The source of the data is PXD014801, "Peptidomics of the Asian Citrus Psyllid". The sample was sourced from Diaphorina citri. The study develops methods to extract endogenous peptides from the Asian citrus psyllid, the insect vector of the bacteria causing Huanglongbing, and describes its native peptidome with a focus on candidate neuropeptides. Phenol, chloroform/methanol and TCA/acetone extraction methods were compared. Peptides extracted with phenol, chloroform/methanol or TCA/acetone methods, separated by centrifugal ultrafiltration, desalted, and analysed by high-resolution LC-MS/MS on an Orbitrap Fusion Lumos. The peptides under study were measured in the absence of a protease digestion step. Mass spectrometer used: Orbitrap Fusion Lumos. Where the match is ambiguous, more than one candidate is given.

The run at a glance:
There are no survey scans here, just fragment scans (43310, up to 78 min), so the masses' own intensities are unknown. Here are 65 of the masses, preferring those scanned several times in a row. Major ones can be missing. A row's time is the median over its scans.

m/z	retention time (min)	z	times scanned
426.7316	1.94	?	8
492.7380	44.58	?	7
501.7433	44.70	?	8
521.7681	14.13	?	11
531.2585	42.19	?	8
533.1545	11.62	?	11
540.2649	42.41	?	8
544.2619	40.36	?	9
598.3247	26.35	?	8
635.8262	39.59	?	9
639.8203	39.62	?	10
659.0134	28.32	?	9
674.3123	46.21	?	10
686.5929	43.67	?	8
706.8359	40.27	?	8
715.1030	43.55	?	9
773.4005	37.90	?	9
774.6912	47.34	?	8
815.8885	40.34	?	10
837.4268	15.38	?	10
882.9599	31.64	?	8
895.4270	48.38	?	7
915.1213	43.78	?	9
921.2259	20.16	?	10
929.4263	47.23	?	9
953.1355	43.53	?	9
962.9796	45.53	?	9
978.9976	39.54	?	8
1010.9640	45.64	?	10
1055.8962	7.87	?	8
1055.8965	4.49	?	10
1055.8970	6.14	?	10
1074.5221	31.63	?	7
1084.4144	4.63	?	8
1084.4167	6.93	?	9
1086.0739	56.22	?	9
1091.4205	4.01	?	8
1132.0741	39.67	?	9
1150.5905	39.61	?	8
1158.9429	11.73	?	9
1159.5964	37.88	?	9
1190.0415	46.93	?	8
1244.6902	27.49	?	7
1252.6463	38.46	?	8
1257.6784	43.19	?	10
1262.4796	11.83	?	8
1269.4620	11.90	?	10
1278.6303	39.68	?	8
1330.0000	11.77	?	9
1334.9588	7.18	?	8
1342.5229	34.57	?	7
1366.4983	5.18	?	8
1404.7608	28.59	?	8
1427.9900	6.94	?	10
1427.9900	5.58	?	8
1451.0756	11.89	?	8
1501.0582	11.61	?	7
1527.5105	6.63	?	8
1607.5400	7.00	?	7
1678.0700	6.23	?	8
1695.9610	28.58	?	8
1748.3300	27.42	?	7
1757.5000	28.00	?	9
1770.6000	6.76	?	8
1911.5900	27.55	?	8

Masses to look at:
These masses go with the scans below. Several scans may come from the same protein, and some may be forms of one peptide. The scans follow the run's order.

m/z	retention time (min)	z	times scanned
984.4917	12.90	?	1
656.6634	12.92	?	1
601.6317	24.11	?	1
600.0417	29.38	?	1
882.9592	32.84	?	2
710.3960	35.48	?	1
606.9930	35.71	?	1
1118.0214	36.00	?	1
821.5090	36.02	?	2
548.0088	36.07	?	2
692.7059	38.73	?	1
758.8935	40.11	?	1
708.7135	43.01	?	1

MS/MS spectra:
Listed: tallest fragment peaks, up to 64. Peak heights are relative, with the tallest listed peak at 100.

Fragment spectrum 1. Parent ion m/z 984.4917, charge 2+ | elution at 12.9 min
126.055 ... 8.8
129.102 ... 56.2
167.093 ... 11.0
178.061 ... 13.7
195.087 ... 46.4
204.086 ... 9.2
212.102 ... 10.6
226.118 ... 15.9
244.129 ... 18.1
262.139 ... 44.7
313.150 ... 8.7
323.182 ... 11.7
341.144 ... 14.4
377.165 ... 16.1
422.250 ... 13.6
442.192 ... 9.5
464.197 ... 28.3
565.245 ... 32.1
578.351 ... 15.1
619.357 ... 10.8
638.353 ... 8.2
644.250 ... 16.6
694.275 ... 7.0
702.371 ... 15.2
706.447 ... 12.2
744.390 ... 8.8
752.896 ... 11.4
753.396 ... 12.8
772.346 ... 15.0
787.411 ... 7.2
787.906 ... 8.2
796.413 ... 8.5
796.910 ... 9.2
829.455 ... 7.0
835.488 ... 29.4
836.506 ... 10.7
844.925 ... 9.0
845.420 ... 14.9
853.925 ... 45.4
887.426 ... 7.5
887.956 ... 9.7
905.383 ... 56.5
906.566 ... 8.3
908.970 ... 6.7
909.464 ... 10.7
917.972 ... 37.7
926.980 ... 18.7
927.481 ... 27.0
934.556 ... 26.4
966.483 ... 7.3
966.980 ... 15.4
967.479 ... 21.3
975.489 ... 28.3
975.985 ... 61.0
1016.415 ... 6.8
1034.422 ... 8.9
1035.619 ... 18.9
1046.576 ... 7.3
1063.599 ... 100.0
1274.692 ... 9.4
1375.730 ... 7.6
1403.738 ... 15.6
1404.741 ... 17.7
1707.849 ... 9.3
Peptide: GHKVRKEVEPNETSDKD
Confidence: confident, 99%
Peak labels: 262.139 (y2), 377.165 (y3), 464.197 (y4), 565.245 (y5), 905.383 (y8), 1034.422 (y9), 195.087 (b2), 323.182 (b3), 422.250 (b4), 578.351 (b5), 706.447 (b6), 835.488 (b7), 934.556 (b8), 1063.599 (b9), 1274.692 (b11), 1403.738 (b12), 702.371 (b12++), 752.896 (b13++), 796.413 (b14++), 853.925 (b15++), 917.972 (b16++), 244.129 (y2-H2O), 1016.415 (y9-H2O), 1046.576 (b9-NH3), 787.411 (b14-H2O++), 787.906 (b14-NH3++), 844.925 (b15-H2O++), 908.970 (b16-H2O++), 909.464 (b16-NH3++), 167.093 (a2), 906.566 (a8), 975.489 (precursor-H2O++), 975.985 (precursor-NH3++), 212.102 (internal PN), 341.144 (internal EPN), 442.192 (internal PNET), 644.250 (internal PNETSD), 753.396 (b13++ M+1), 796.910 (b14++ M+1), 845.420 (b15-H2O++ M+1), 1404.741 (b12 M+1)

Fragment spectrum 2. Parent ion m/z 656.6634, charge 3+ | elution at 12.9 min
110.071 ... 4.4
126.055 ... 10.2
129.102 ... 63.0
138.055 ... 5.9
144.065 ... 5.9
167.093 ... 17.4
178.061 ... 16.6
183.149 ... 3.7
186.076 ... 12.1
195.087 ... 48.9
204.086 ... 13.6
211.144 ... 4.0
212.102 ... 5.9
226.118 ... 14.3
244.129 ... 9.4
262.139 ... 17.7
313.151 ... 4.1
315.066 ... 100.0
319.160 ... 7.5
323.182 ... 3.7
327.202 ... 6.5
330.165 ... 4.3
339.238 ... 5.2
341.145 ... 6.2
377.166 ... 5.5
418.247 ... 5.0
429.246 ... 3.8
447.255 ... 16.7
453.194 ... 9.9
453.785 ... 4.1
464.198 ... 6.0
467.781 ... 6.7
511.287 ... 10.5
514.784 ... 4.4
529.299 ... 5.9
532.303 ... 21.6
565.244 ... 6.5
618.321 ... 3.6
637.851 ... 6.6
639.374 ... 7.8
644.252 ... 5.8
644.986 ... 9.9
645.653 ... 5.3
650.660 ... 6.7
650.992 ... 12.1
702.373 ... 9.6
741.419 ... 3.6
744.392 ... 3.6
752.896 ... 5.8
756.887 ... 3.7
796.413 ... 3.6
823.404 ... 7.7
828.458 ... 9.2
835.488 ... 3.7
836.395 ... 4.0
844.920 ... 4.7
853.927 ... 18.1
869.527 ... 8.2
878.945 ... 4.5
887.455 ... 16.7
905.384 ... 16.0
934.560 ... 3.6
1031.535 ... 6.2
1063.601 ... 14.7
Same neutral mass as scan 1, in a different charge state and at about the same time. The peaks in common include that scan's b13++, b14++, b15++, y2, y3, y4, y5 and y8.
Peptide: GHKVRKEVEPNETSDKD
Confidence: confident, 99%
Peak labels: 262.139 (y2), 377.166 (y3), 464.198 (y4), 565.244 (y5), 905.384 (y8), 453.194 (y8++), 823.404 (y14++), 887.455 (y15++), 195.087 (b2), 323.182 (b3), 835.488 (b7), 418.247 (b7++), 934.560 (b8), 467.781 (b8++), 1063.601 (b9), 532.303 (b9++), 637.851 (b11++), 702.373 (b12++), 752.896 (b13++), 796.413 (b14++), 853.927 (b15++), 244.129 (y2-H2O), 878.945 (y15-NH3++), 844.920 (b15-H2O++), 167.093 (a2), 650.660 (precursor-H2O+++), 650.992 (precursor-NH3+++), 212.102 (internal PN), 341.145 (internal EPN), 644.252 (internal PNETSD), 110.071 (imm. H)

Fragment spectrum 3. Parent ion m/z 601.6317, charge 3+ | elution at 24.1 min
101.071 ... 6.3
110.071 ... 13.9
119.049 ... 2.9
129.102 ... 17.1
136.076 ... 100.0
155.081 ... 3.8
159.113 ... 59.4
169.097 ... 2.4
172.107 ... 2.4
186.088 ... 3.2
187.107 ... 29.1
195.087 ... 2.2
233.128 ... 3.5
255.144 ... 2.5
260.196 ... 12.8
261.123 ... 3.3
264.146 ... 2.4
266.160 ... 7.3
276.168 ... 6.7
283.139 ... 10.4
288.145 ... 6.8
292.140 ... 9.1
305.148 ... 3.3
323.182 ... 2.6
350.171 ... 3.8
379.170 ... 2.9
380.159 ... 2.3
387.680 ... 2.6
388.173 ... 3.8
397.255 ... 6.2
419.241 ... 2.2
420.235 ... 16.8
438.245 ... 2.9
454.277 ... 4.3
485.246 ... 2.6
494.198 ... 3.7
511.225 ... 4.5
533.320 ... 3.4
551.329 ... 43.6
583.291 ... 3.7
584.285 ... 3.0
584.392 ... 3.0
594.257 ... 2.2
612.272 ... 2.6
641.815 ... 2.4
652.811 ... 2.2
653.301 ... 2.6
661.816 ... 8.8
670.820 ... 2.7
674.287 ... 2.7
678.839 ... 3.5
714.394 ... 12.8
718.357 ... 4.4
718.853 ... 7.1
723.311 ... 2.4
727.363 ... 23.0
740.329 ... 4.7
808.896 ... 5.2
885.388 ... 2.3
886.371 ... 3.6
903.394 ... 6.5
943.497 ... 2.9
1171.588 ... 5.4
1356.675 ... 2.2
Peptide: SVYPGQGGNTQYPGHKI
Confidence: confident, 99%
Peak labels: 260.196 (y2), 397.255 (y3), 454.277 (y4), 551.329 (y5), 276.168 (y5++), 714.394 (y6), 943.497 (y8), 1171.588 (y11), 1356.675 (y13), 678.839 (y13++), 727.363 (y14++), 485.246 (y14+++), 808.896 (y15++), 187.107 (b2), 350.171 (b3), 641.815 (y12-NH3++), 718.357 (y14-H2O++), 718.853 (y14-NH3++), 169.097 (b2-H2O), 159.113 (a2), 155.081 (internal PG), 186.088 (internal GQ), 195.087 (internal GH), 233.128 (internal YP-CO), 261.123 (internal YP), 266.160 (internal HK), 283.139 (internal PGQ), 292.140 (internal PGH), 323.182 (internal GHK), 420.235 (internal PGHK), 511.225 (internal PGQGGN), 101.071 (imm. Q), 110.071 (imm. H), 136.076 (imm. Y)

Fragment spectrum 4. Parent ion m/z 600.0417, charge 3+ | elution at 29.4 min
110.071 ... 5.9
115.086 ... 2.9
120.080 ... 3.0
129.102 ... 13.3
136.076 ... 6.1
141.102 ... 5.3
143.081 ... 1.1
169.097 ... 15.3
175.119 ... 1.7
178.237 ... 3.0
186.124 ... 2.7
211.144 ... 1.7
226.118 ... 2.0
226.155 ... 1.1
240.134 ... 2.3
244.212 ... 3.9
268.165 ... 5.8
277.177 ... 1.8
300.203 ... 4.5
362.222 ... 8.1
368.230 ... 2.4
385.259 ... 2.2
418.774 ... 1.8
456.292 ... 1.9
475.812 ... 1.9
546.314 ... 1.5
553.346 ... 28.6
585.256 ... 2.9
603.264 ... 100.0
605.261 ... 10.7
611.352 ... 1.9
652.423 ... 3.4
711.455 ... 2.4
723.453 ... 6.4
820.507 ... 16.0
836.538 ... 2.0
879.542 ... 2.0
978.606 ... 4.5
Peptide: AALGKKAAPAVPAVPAPIR
Confidence: confident, 99%
Peak labels: 175.119 (y1), 385.259 (y3), 456.292 (y4), 553.346 (y5), 277.177 (y5++), 652.423 (y6), 723.453 (y7), 362.222 (y7++), 820.507 (y8), 143.081 (b2), 711.455 (b8), 879.542 (b10), 978.606 (b11), 368.230 (y3-NH3), 115.086 (a2), 240.134 (internal AAP), 268.165 (internal PAV)

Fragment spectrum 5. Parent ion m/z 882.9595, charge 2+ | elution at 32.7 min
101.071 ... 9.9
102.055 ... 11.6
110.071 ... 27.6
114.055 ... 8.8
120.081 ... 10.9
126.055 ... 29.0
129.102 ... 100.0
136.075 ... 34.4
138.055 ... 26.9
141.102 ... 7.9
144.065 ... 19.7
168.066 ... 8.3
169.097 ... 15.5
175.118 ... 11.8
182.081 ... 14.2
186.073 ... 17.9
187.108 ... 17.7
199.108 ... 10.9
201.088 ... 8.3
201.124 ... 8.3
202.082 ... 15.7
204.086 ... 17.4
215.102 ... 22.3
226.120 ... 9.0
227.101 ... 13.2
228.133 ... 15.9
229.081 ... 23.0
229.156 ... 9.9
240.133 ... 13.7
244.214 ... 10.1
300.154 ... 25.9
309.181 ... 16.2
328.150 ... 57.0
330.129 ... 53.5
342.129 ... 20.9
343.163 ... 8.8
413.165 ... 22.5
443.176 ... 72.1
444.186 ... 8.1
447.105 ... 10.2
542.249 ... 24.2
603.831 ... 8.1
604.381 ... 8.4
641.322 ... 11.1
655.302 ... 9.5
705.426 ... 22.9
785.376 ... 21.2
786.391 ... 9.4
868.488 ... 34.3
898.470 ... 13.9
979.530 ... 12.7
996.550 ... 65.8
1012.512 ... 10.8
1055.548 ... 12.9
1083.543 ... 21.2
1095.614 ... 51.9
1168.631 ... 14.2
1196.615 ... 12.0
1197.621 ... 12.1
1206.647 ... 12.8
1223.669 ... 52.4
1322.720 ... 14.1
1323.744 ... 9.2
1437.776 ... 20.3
Peptide: [Acetyl]-ADVDVQVQYTTTKVR
Confidence: confident, 99%
Peak labels: 175.118 (y1), 604.381 (y5), 705.426 (y6), 868.488 (y7), 996.550 (y8), 1095.614 (y9), 1223.669 (y10), 1322.720 (y11), 1437.776 (y12), 114.055 (b1), 229.081 (b2), 328.150 (b3), 443.176 (b4), 542.249 (b5), 979.530 (y8-NH3), 1206.647 (y10-NH3), 603.831 (y10-NH3++), 201.088 (a2), 300.154 (a3), 187.108 (internal DV-CO), 215.102 (internal DV), 228.133 (internal VQ), 330.129 (internal DVD), 343.163 (internal DVQ), 101.071 (imm. Q), 136.075 (imm. Y)

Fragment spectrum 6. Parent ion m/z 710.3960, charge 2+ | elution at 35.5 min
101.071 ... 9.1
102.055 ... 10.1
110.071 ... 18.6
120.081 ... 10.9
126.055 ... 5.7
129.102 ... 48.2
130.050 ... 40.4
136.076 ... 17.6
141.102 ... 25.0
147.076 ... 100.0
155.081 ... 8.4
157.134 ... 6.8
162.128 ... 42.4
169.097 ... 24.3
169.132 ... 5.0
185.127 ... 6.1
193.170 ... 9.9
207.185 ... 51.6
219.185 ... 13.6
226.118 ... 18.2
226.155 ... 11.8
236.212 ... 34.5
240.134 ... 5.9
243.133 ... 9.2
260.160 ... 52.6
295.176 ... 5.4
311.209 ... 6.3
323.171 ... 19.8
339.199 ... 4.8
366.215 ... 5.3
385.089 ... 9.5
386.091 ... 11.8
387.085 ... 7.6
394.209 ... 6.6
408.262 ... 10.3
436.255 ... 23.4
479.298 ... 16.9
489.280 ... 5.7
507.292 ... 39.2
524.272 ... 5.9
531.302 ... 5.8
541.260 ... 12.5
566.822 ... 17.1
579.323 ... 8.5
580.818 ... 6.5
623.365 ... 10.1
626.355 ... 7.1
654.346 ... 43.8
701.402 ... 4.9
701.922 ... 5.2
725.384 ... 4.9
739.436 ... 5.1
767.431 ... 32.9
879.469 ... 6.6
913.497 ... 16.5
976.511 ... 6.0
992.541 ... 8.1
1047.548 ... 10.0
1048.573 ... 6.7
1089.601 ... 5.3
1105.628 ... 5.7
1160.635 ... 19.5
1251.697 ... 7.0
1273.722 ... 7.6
Peptide: APGPALPKEDALLQ
Confidence: confident, 99%
Peak labels: 147.076 (y1), 260.160 (y2), 913.497 (y8), 1251.697 (y12), 626.355 (y12++), 169.097 (b2), 226.118 (b3), 323.171 (b4), 394.209 (b5), 507.292 (b6), 976.511 (b10), 1047.548 (b11), 524.272 (b11++), 1160.635 (b12), 580.818 (b12++), 1273.722 (b13), 130.050 (y1-NH3), 243.133 (y2-NH3), 489.280 (b6-H2O), 141.102 (a2), 295.176 (a4), 366.215 (a5), 479.298 (a6), 155.081 (internal PG), 157.134 (internal AL-CO), 185.127 (internal AL), 226.155 (internal PK), 436.255 (internal PGPAL), 541.260 (internal PKEDA), 654.346 (internal PKEDAL), 101.071 (imm. Q), 102.055 (imm. E)

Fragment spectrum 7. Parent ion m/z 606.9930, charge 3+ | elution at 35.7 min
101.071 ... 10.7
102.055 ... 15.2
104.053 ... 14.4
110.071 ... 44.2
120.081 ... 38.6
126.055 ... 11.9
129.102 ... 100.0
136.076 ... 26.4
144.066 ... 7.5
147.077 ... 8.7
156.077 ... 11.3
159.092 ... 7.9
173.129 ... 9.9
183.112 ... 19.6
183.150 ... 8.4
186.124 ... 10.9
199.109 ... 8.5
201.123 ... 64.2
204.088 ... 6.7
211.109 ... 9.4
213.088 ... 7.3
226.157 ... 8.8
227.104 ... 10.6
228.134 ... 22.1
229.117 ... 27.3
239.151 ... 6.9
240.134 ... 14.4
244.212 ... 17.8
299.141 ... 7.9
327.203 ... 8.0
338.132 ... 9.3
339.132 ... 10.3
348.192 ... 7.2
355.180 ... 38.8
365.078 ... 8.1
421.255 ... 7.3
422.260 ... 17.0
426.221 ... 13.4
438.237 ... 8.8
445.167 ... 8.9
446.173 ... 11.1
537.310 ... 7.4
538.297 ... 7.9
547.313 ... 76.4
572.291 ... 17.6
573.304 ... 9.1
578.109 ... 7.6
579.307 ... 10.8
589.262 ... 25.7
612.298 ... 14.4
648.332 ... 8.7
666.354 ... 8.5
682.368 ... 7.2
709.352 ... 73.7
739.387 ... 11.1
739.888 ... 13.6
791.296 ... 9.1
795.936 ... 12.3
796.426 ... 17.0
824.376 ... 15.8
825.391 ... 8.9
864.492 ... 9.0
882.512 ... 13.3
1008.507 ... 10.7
Peptide: EVLNVQKAIDPWNRH
Confidence: confident, 99%
Peak labels: 156.077 (y1), 426.221 (y3), 612.298 (y4), 709.352 (y5), 355.180 (y5++), 824.376 (y6), 1008.507 (y8), 682.368 (y11++), 739.387 (y12++), 795.936 (y13++), 229.117 (b2), 882.512 (b8), 211.109 (b2-H2O), 438.237 (b4-H2O), 537.310 (b5-H2O), 538.297 (b5-NH3), 666.354 (b6-NH3), 864.492 (b8-H2O), 102.055 (a1), 201.123 (a2), 327.203 (internal VLN), 101.071 (imm. Q), 110.071 (imm. H), 159.092 (imm. W), 739.888 (y12++ M+1)

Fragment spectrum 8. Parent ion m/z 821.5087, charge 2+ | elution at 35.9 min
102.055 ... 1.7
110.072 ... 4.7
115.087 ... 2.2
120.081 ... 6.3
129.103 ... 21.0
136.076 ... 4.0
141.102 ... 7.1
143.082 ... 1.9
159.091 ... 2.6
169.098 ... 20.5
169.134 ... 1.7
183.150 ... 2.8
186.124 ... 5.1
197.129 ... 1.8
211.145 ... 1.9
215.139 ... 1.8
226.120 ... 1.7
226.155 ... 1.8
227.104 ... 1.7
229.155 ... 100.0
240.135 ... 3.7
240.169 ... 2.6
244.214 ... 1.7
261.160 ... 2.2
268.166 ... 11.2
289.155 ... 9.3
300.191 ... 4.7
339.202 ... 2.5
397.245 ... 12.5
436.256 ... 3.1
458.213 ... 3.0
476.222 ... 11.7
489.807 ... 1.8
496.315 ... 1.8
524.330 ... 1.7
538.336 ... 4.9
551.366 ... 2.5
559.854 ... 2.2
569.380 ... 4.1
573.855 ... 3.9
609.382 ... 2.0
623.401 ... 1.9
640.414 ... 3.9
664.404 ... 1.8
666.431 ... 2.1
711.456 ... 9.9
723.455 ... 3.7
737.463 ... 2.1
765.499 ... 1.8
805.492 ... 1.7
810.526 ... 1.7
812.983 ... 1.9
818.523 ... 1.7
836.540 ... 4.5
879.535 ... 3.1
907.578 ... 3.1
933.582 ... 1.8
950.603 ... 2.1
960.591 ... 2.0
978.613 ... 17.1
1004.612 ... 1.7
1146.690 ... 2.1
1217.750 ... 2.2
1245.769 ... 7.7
Compared with scan 4, this peptide measures about 156.10 Da lighter. Recurring here: scan 4's b2, b8, b10 and b11. Moved by the same mass: that scan's y3 to 229.155 (y2 here), y4 to 300.191 (y3 here), y5 to 397.245 (y4 here), y6 to 496.315 (y5 here), y8 to 664.404 (y7 here).
Peptide: AALGKKAAPAVPAVPAPI
Confidence: confident, 99%
Peak labels: 229.155 (y2), 300.191 (y3), 397.245 (y4), 496.315 (y5), 664.404 (y7), 143.082 (b2), 569.380 (b6), 640.414 (b7), 711.456 (b8), 879.535 (b10), 978.613 (b11), 489.807 (b11++), 538.336 (b12++), 1146.690 (b13), 573.855 (b13++), 1245.769 (b14), 211.145 (y2-H2O), 551.366 (b6-H2O), 960.591 (b11-H2O), 115.087 (a2), 141.102 (internal AP-CO), 169.098 (internal AP), 169.134 (internal VP-CO), 186.124 (internal GK), 197.129 (internal VP), 240.135 (internal AAP), 268.166 (internal PAV), 339.202 (internal APAV), 436.256 (internal PAVPA)

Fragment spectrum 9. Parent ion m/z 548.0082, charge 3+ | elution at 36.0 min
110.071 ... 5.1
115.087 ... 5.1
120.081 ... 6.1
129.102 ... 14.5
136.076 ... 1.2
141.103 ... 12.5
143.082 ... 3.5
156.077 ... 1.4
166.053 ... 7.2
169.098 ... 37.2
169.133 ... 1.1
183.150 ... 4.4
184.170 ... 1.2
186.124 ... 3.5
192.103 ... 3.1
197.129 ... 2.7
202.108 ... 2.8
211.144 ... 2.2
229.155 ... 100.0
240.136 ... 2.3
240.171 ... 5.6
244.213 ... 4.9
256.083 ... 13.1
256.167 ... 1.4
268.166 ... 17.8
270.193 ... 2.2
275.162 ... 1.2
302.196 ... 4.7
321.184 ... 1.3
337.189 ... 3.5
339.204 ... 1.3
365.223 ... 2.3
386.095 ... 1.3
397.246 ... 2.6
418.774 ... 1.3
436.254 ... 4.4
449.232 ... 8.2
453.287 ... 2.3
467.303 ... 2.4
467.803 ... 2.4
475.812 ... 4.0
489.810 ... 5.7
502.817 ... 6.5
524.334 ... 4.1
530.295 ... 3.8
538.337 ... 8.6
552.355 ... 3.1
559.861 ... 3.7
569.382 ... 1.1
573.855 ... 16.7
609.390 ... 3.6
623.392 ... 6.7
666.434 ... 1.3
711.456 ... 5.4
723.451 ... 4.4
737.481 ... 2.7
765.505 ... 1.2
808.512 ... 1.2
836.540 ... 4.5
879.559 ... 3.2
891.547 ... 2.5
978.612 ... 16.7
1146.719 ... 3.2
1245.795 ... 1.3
The same neutral mass as scan 8, at another charge and at about the same time. The peaks in common include that scan's b6, b8, b11, b11++, b12++, b13++, y2 and y4.
Peptide: AALGKKAAPAVPAVPAPI
Confidence: confident, 99%
Peak labels: 229.155 (y2), 397.246 (y4), 524.334 (y17+++), 143.082 (b2), 256.167 (b3), 569.382 (b6), 711.456 (b8), 808.512 (b9), 978.612 (b11), 489.810 (b11++), 538.337 (b12++), 1146.719 (b13), 573.855 (b13++), 623.392 (b14++), 211.144 (y2-H2O), 552.355 (b6-NH3), 115.087 (a2), 141.103 (internal AP-CO), 169.098 (internal AP), 169.133 (internal VP-CO), 186.124 (internal GK), 197.129 (internal VP), 240.136 (internal AAP), 268.166 (internal PAV), 339.204 (internal APAV), 365.223 (internal PAVP), 436.254 (internal PAVPA)

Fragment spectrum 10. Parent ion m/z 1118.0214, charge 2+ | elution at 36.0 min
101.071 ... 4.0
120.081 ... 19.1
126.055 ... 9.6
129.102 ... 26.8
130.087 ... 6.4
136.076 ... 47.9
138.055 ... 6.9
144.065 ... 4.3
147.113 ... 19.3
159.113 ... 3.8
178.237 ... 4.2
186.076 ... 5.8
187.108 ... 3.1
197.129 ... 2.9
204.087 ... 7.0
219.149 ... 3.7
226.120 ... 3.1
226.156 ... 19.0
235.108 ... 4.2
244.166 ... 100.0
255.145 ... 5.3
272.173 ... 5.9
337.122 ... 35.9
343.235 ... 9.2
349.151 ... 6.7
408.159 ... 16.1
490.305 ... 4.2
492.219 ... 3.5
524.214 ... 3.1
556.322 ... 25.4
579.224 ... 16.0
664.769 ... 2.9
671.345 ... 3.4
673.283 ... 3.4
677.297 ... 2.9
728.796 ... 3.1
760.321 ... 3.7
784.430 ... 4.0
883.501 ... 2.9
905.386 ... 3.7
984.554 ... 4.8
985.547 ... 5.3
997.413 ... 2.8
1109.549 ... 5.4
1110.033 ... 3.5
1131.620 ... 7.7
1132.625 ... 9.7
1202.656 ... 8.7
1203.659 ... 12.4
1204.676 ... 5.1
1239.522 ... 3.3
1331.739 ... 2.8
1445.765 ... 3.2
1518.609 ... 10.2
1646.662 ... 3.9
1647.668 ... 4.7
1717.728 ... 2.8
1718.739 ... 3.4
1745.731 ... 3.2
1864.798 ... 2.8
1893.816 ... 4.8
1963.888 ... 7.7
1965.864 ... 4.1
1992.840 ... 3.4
Peptide: [Acetyl]-MYANGYNNYRNDQVFVPK
Confidence: confident, 99%
Peak labels: 147.113 (y1), 244.166 (y2), 343.235 (y3), 490.305 (y4), 337.122 (b2), 408.159 (b3), 579.224 (b5), 1518.609 (b12), 1646.662 (b13), 1745.731 (b14), 129.102 (y1-H2O), 130.087 (y1-NH3), 226.156 (y2-H2O), 197.129 (internal VP), 235.108 (internal YA), 349.151 (internal YAN), 101.071 (imm. Q), 120.081 (imm. F), 136.076 (imm. Y), 1647.668 (b13 M+1)
Apparently also in the isolation window: SVDDSATNNKAFTVLDGVQPR, 2+, precursor 1117.56. Ions: 187.108 (b2), 272.173 (y2), 556.322 (y5), 671.345 (y6), 784.430 (y7), 883.501 (y8), 984.554 (y9), 1131.620 (y10), 1202.656 (y11)

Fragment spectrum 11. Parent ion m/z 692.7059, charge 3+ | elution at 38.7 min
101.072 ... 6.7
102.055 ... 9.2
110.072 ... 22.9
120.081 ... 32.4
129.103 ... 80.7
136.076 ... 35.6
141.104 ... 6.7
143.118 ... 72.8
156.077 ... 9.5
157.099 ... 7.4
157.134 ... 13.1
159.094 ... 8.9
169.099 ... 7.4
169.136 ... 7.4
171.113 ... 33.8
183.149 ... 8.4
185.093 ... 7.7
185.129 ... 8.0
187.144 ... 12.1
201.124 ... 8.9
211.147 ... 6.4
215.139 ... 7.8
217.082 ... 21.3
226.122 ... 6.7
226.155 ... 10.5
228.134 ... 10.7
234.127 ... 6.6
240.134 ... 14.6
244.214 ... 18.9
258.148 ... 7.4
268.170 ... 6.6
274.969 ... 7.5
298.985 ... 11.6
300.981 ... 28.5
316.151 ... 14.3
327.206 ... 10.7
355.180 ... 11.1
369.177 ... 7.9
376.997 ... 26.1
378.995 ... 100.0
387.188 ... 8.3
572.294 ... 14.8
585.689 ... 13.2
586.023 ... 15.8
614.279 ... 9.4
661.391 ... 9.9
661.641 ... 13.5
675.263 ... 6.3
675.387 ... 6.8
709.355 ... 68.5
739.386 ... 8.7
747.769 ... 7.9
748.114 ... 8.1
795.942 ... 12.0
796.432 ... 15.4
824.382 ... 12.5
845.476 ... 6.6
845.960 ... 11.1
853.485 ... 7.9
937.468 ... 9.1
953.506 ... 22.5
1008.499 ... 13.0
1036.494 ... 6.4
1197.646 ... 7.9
Compared with scan 7, the neutral mass is about 257.14 Da heavier. The peaks in common include scan 7's y1, y5, y5++, y6, y8, y12++ and y13++.
Peptide: AVSEVLNVQKAIDPWNRH
Confidence: confident, 99%
Peak labels: 156.077 (y1), 709.355 (y5), 355.180 (y5++), 824.382 (y6), 937.468 (y7), 1008.499 (y8), 739.386 (y12++), 795.942 (y13++), 845.476 (y14++), 953.506 (y16++), 171.113 (b2), 258.148 (b3), 387.188 (b4), 240.134 (b3-H2O), 369.177 (b4-H2O), 675.387 (b13-H2O++), 143.118 (a2), 316.151 (internal VSE), 327.206 (internal VLN), 101.072 (imm. Q), 102.055 (imm. E), 110.072 (imm. H), 159.094 (imm. W)

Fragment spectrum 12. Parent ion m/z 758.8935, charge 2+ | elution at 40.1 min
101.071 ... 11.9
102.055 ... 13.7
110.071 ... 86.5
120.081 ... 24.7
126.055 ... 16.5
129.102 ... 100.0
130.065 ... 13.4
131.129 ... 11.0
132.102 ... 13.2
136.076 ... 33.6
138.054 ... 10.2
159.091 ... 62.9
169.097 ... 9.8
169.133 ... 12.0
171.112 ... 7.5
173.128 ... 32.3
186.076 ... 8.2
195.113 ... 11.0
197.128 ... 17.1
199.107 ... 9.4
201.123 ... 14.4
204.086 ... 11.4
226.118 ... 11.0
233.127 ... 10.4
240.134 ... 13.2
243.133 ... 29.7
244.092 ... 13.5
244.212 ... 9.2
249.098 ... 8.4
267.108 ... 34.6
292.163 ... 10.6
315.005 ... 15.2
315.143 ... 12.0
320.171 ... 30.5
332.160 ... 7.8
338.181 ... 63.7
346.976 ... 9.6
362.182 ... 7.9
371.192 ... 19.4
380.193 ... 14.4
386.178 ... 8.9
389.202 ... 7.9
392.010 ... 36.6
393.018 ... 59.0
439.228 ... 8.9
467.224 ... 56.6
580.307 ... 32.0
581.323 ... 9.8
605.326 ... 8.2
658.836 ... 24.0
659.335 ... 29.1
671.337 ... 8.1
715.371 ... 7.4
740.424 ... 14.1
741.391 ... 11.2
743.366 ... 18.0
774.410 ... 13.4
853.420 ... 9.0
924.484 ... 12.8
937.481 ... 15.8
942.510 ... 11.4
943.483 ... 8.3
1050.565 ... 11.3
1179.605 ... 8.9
Peptide: SLHEIYKAWQEL
Confidence: confident, 99%
Peak labels: 132.102 (y1), 389.202 (y3), 774.410 (y6), 937.481 (y7), 1050.565 (y8), 1179.605 (y9), 658.836 (y10++), 715.371 (y11++), 201.123 (b2), 338.181 (b3), 467.224 (b4), 580.307 (b5), 743.366 (b6), 942.510 (b8), 243.133 (y2-H2O), 371.192 (y3-H2O), 320.171 (b3-H2O), 924.484 (b8-H2O), 173.128 (a2), 439.228 (a4), 249.098 (internal HE-H2O), 267.108 (internal HE), 292.163 (internal YK), 315.143 (internal WQ), 362.182 (internal LHE-H2O), 380.193 (internal LHE), 101.071 (imm. Q), 102.055 (imm. E), 110.071 (imm. H), 136.076 (imm. Y), 159.091 (imm. W), 659.335 (y10++ M+1)

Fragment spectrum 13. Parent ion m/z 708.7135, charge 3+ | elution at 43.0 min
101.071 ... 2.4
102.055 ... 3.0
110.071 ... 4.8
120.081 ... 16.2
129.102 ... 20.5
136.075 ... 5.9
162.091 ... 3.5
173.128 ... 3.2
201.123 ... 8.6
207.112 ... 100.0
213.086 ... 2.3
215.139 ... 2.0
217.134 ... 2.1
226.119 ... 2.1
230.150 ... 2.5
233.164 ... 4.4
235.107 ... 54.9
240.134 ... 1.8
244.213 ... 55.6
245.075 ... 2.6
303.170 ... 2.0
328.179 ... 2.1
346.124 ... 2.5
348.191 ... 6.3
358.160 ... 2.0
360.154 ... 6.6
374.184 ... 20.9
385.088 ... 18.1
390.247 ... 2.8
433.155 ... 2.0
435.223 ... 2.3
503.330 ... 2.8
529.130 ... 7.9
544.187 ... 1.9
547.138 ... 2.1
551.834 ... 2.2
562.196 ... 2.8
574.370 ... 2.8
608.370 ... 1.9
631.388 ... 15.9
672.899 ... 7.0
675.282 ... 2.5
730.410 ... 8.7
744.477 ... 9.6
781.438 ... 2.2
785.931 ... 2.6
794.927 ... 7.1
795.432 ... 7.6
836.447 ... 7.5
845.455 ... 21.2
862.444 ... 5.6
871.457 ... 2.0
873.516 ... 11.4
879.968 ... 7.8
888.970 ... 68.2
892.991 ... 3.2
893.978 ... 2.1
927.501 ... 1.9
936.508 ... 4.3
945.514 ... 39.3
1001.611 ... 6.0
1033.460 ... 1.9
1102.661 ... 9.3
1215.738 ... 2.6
Peptide: SFISTEDELTKELGALRKS
Confidence: confident, 99%
Peak labels: 390.247 (y3), 503.330 (y4), 574.370 (y5), 631.388 (y6), 744.477 (y7), 873.516 (y8), 1001.611 (y9), 1102.661 (y10), 551.834 (y10++), 1215.738 (y11), 608.370 (y11++), 672.899 (y12++), 730.410 (y13++), 794.927 (y14++), 845.455 (y15++), 888.970 (y16++), 945.514 (y17++), 235.107 (b2), 348.191 (b3), 435.223 (b4), 785.931 (y14-H2O++), 836.447 (y15-H2O++), 879.968 (y16-H2O++), 936.508 (y17-H2O++), 207.112 (a2), 173.128 (internal IS-CO), 201.123 (internal IS), 215.139 (internal LT), 230.150 (internal TK), 245.075 (internal ED), 346.124 (internal TED), 358.160 (internal DEL), 433.155 (internal STED), 102.055 (imm. E), 120.081 (imm. F), 795.432 (y14++ M+1)

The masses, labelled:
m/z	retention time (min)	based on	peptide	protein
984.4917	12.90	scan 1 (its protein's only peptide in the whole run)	GHKVRKEVEPNETSDKD	Neuromodulin (A0A3Q0IMV4) (rests on one peptide)
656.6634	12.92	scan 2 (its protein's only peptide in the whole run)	GHKVRKEVEPNETSDKD	Neuromodulin (A0A3Q0IMV4) (rests on one peptide)
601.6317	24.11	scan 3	SVYPGQGGNTQYPGHKI	Protein TFG isoform X1 (A0A1S3CVP0)
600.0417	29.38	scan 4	AALGKKAAPAVPAVPAPIR	CSP7
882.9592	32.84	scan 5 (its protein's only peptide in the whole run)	[Acetyl]-ADVDVQVQYTTTKVR	Four and a half LIM domains protein 2 isoform X1 (A0A1S3DUC8) (rests on one peptide)
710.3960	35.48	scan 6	APGPALPKEDALLQ	CSP7
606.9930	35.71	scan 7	EVLNVQKAIDPWNRH	TAR DNA-binding protein 43 isoform X1 (A0A1S3DV41)
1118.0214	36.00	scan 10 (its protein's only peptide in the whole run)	[Acetyl]-MYANGYNNYRNDQVFVPK	RNA helicase (A0A1S3DRA2) (rests on one peptide)
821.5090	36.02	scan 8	AALGKKAAPAVPAVPAPI	CSP7
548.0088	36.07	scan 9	AALGKKAAPAVPAVPAPI	CSP7
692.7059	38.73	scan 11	AVSEVLNVQKAIDPWNRH	TAR DNA-binding protein 43 isoform X1 (A0A1S3DV41)
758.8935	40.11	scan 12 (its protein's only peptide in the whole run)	SLHEIYKAWQEL	Uncharacterized protein LOC103518511 (A0A3Q0JCC2) (rests on one peptide)
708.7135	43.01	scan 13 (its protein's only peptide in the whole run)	SFISTEDELTKELGALRKS	Uncharacterized protein LOC103513684 (A0A1S3D8Q3) (rests on one peptide)

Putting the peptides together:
- Scans 4, 6, 8 and 9: 3 peptides of Chemosensory protein 7 (CSP7, A0A7T3UZC3). These scans cover residues 189-221 of its 221 residues.
- Scans 7 and 11: 2 peptides of TAR DNA-binding protein 43 isoform X1 (LOC103524885, A0A1S3DV41). These scans cover residues 343-360 of its 360 residues.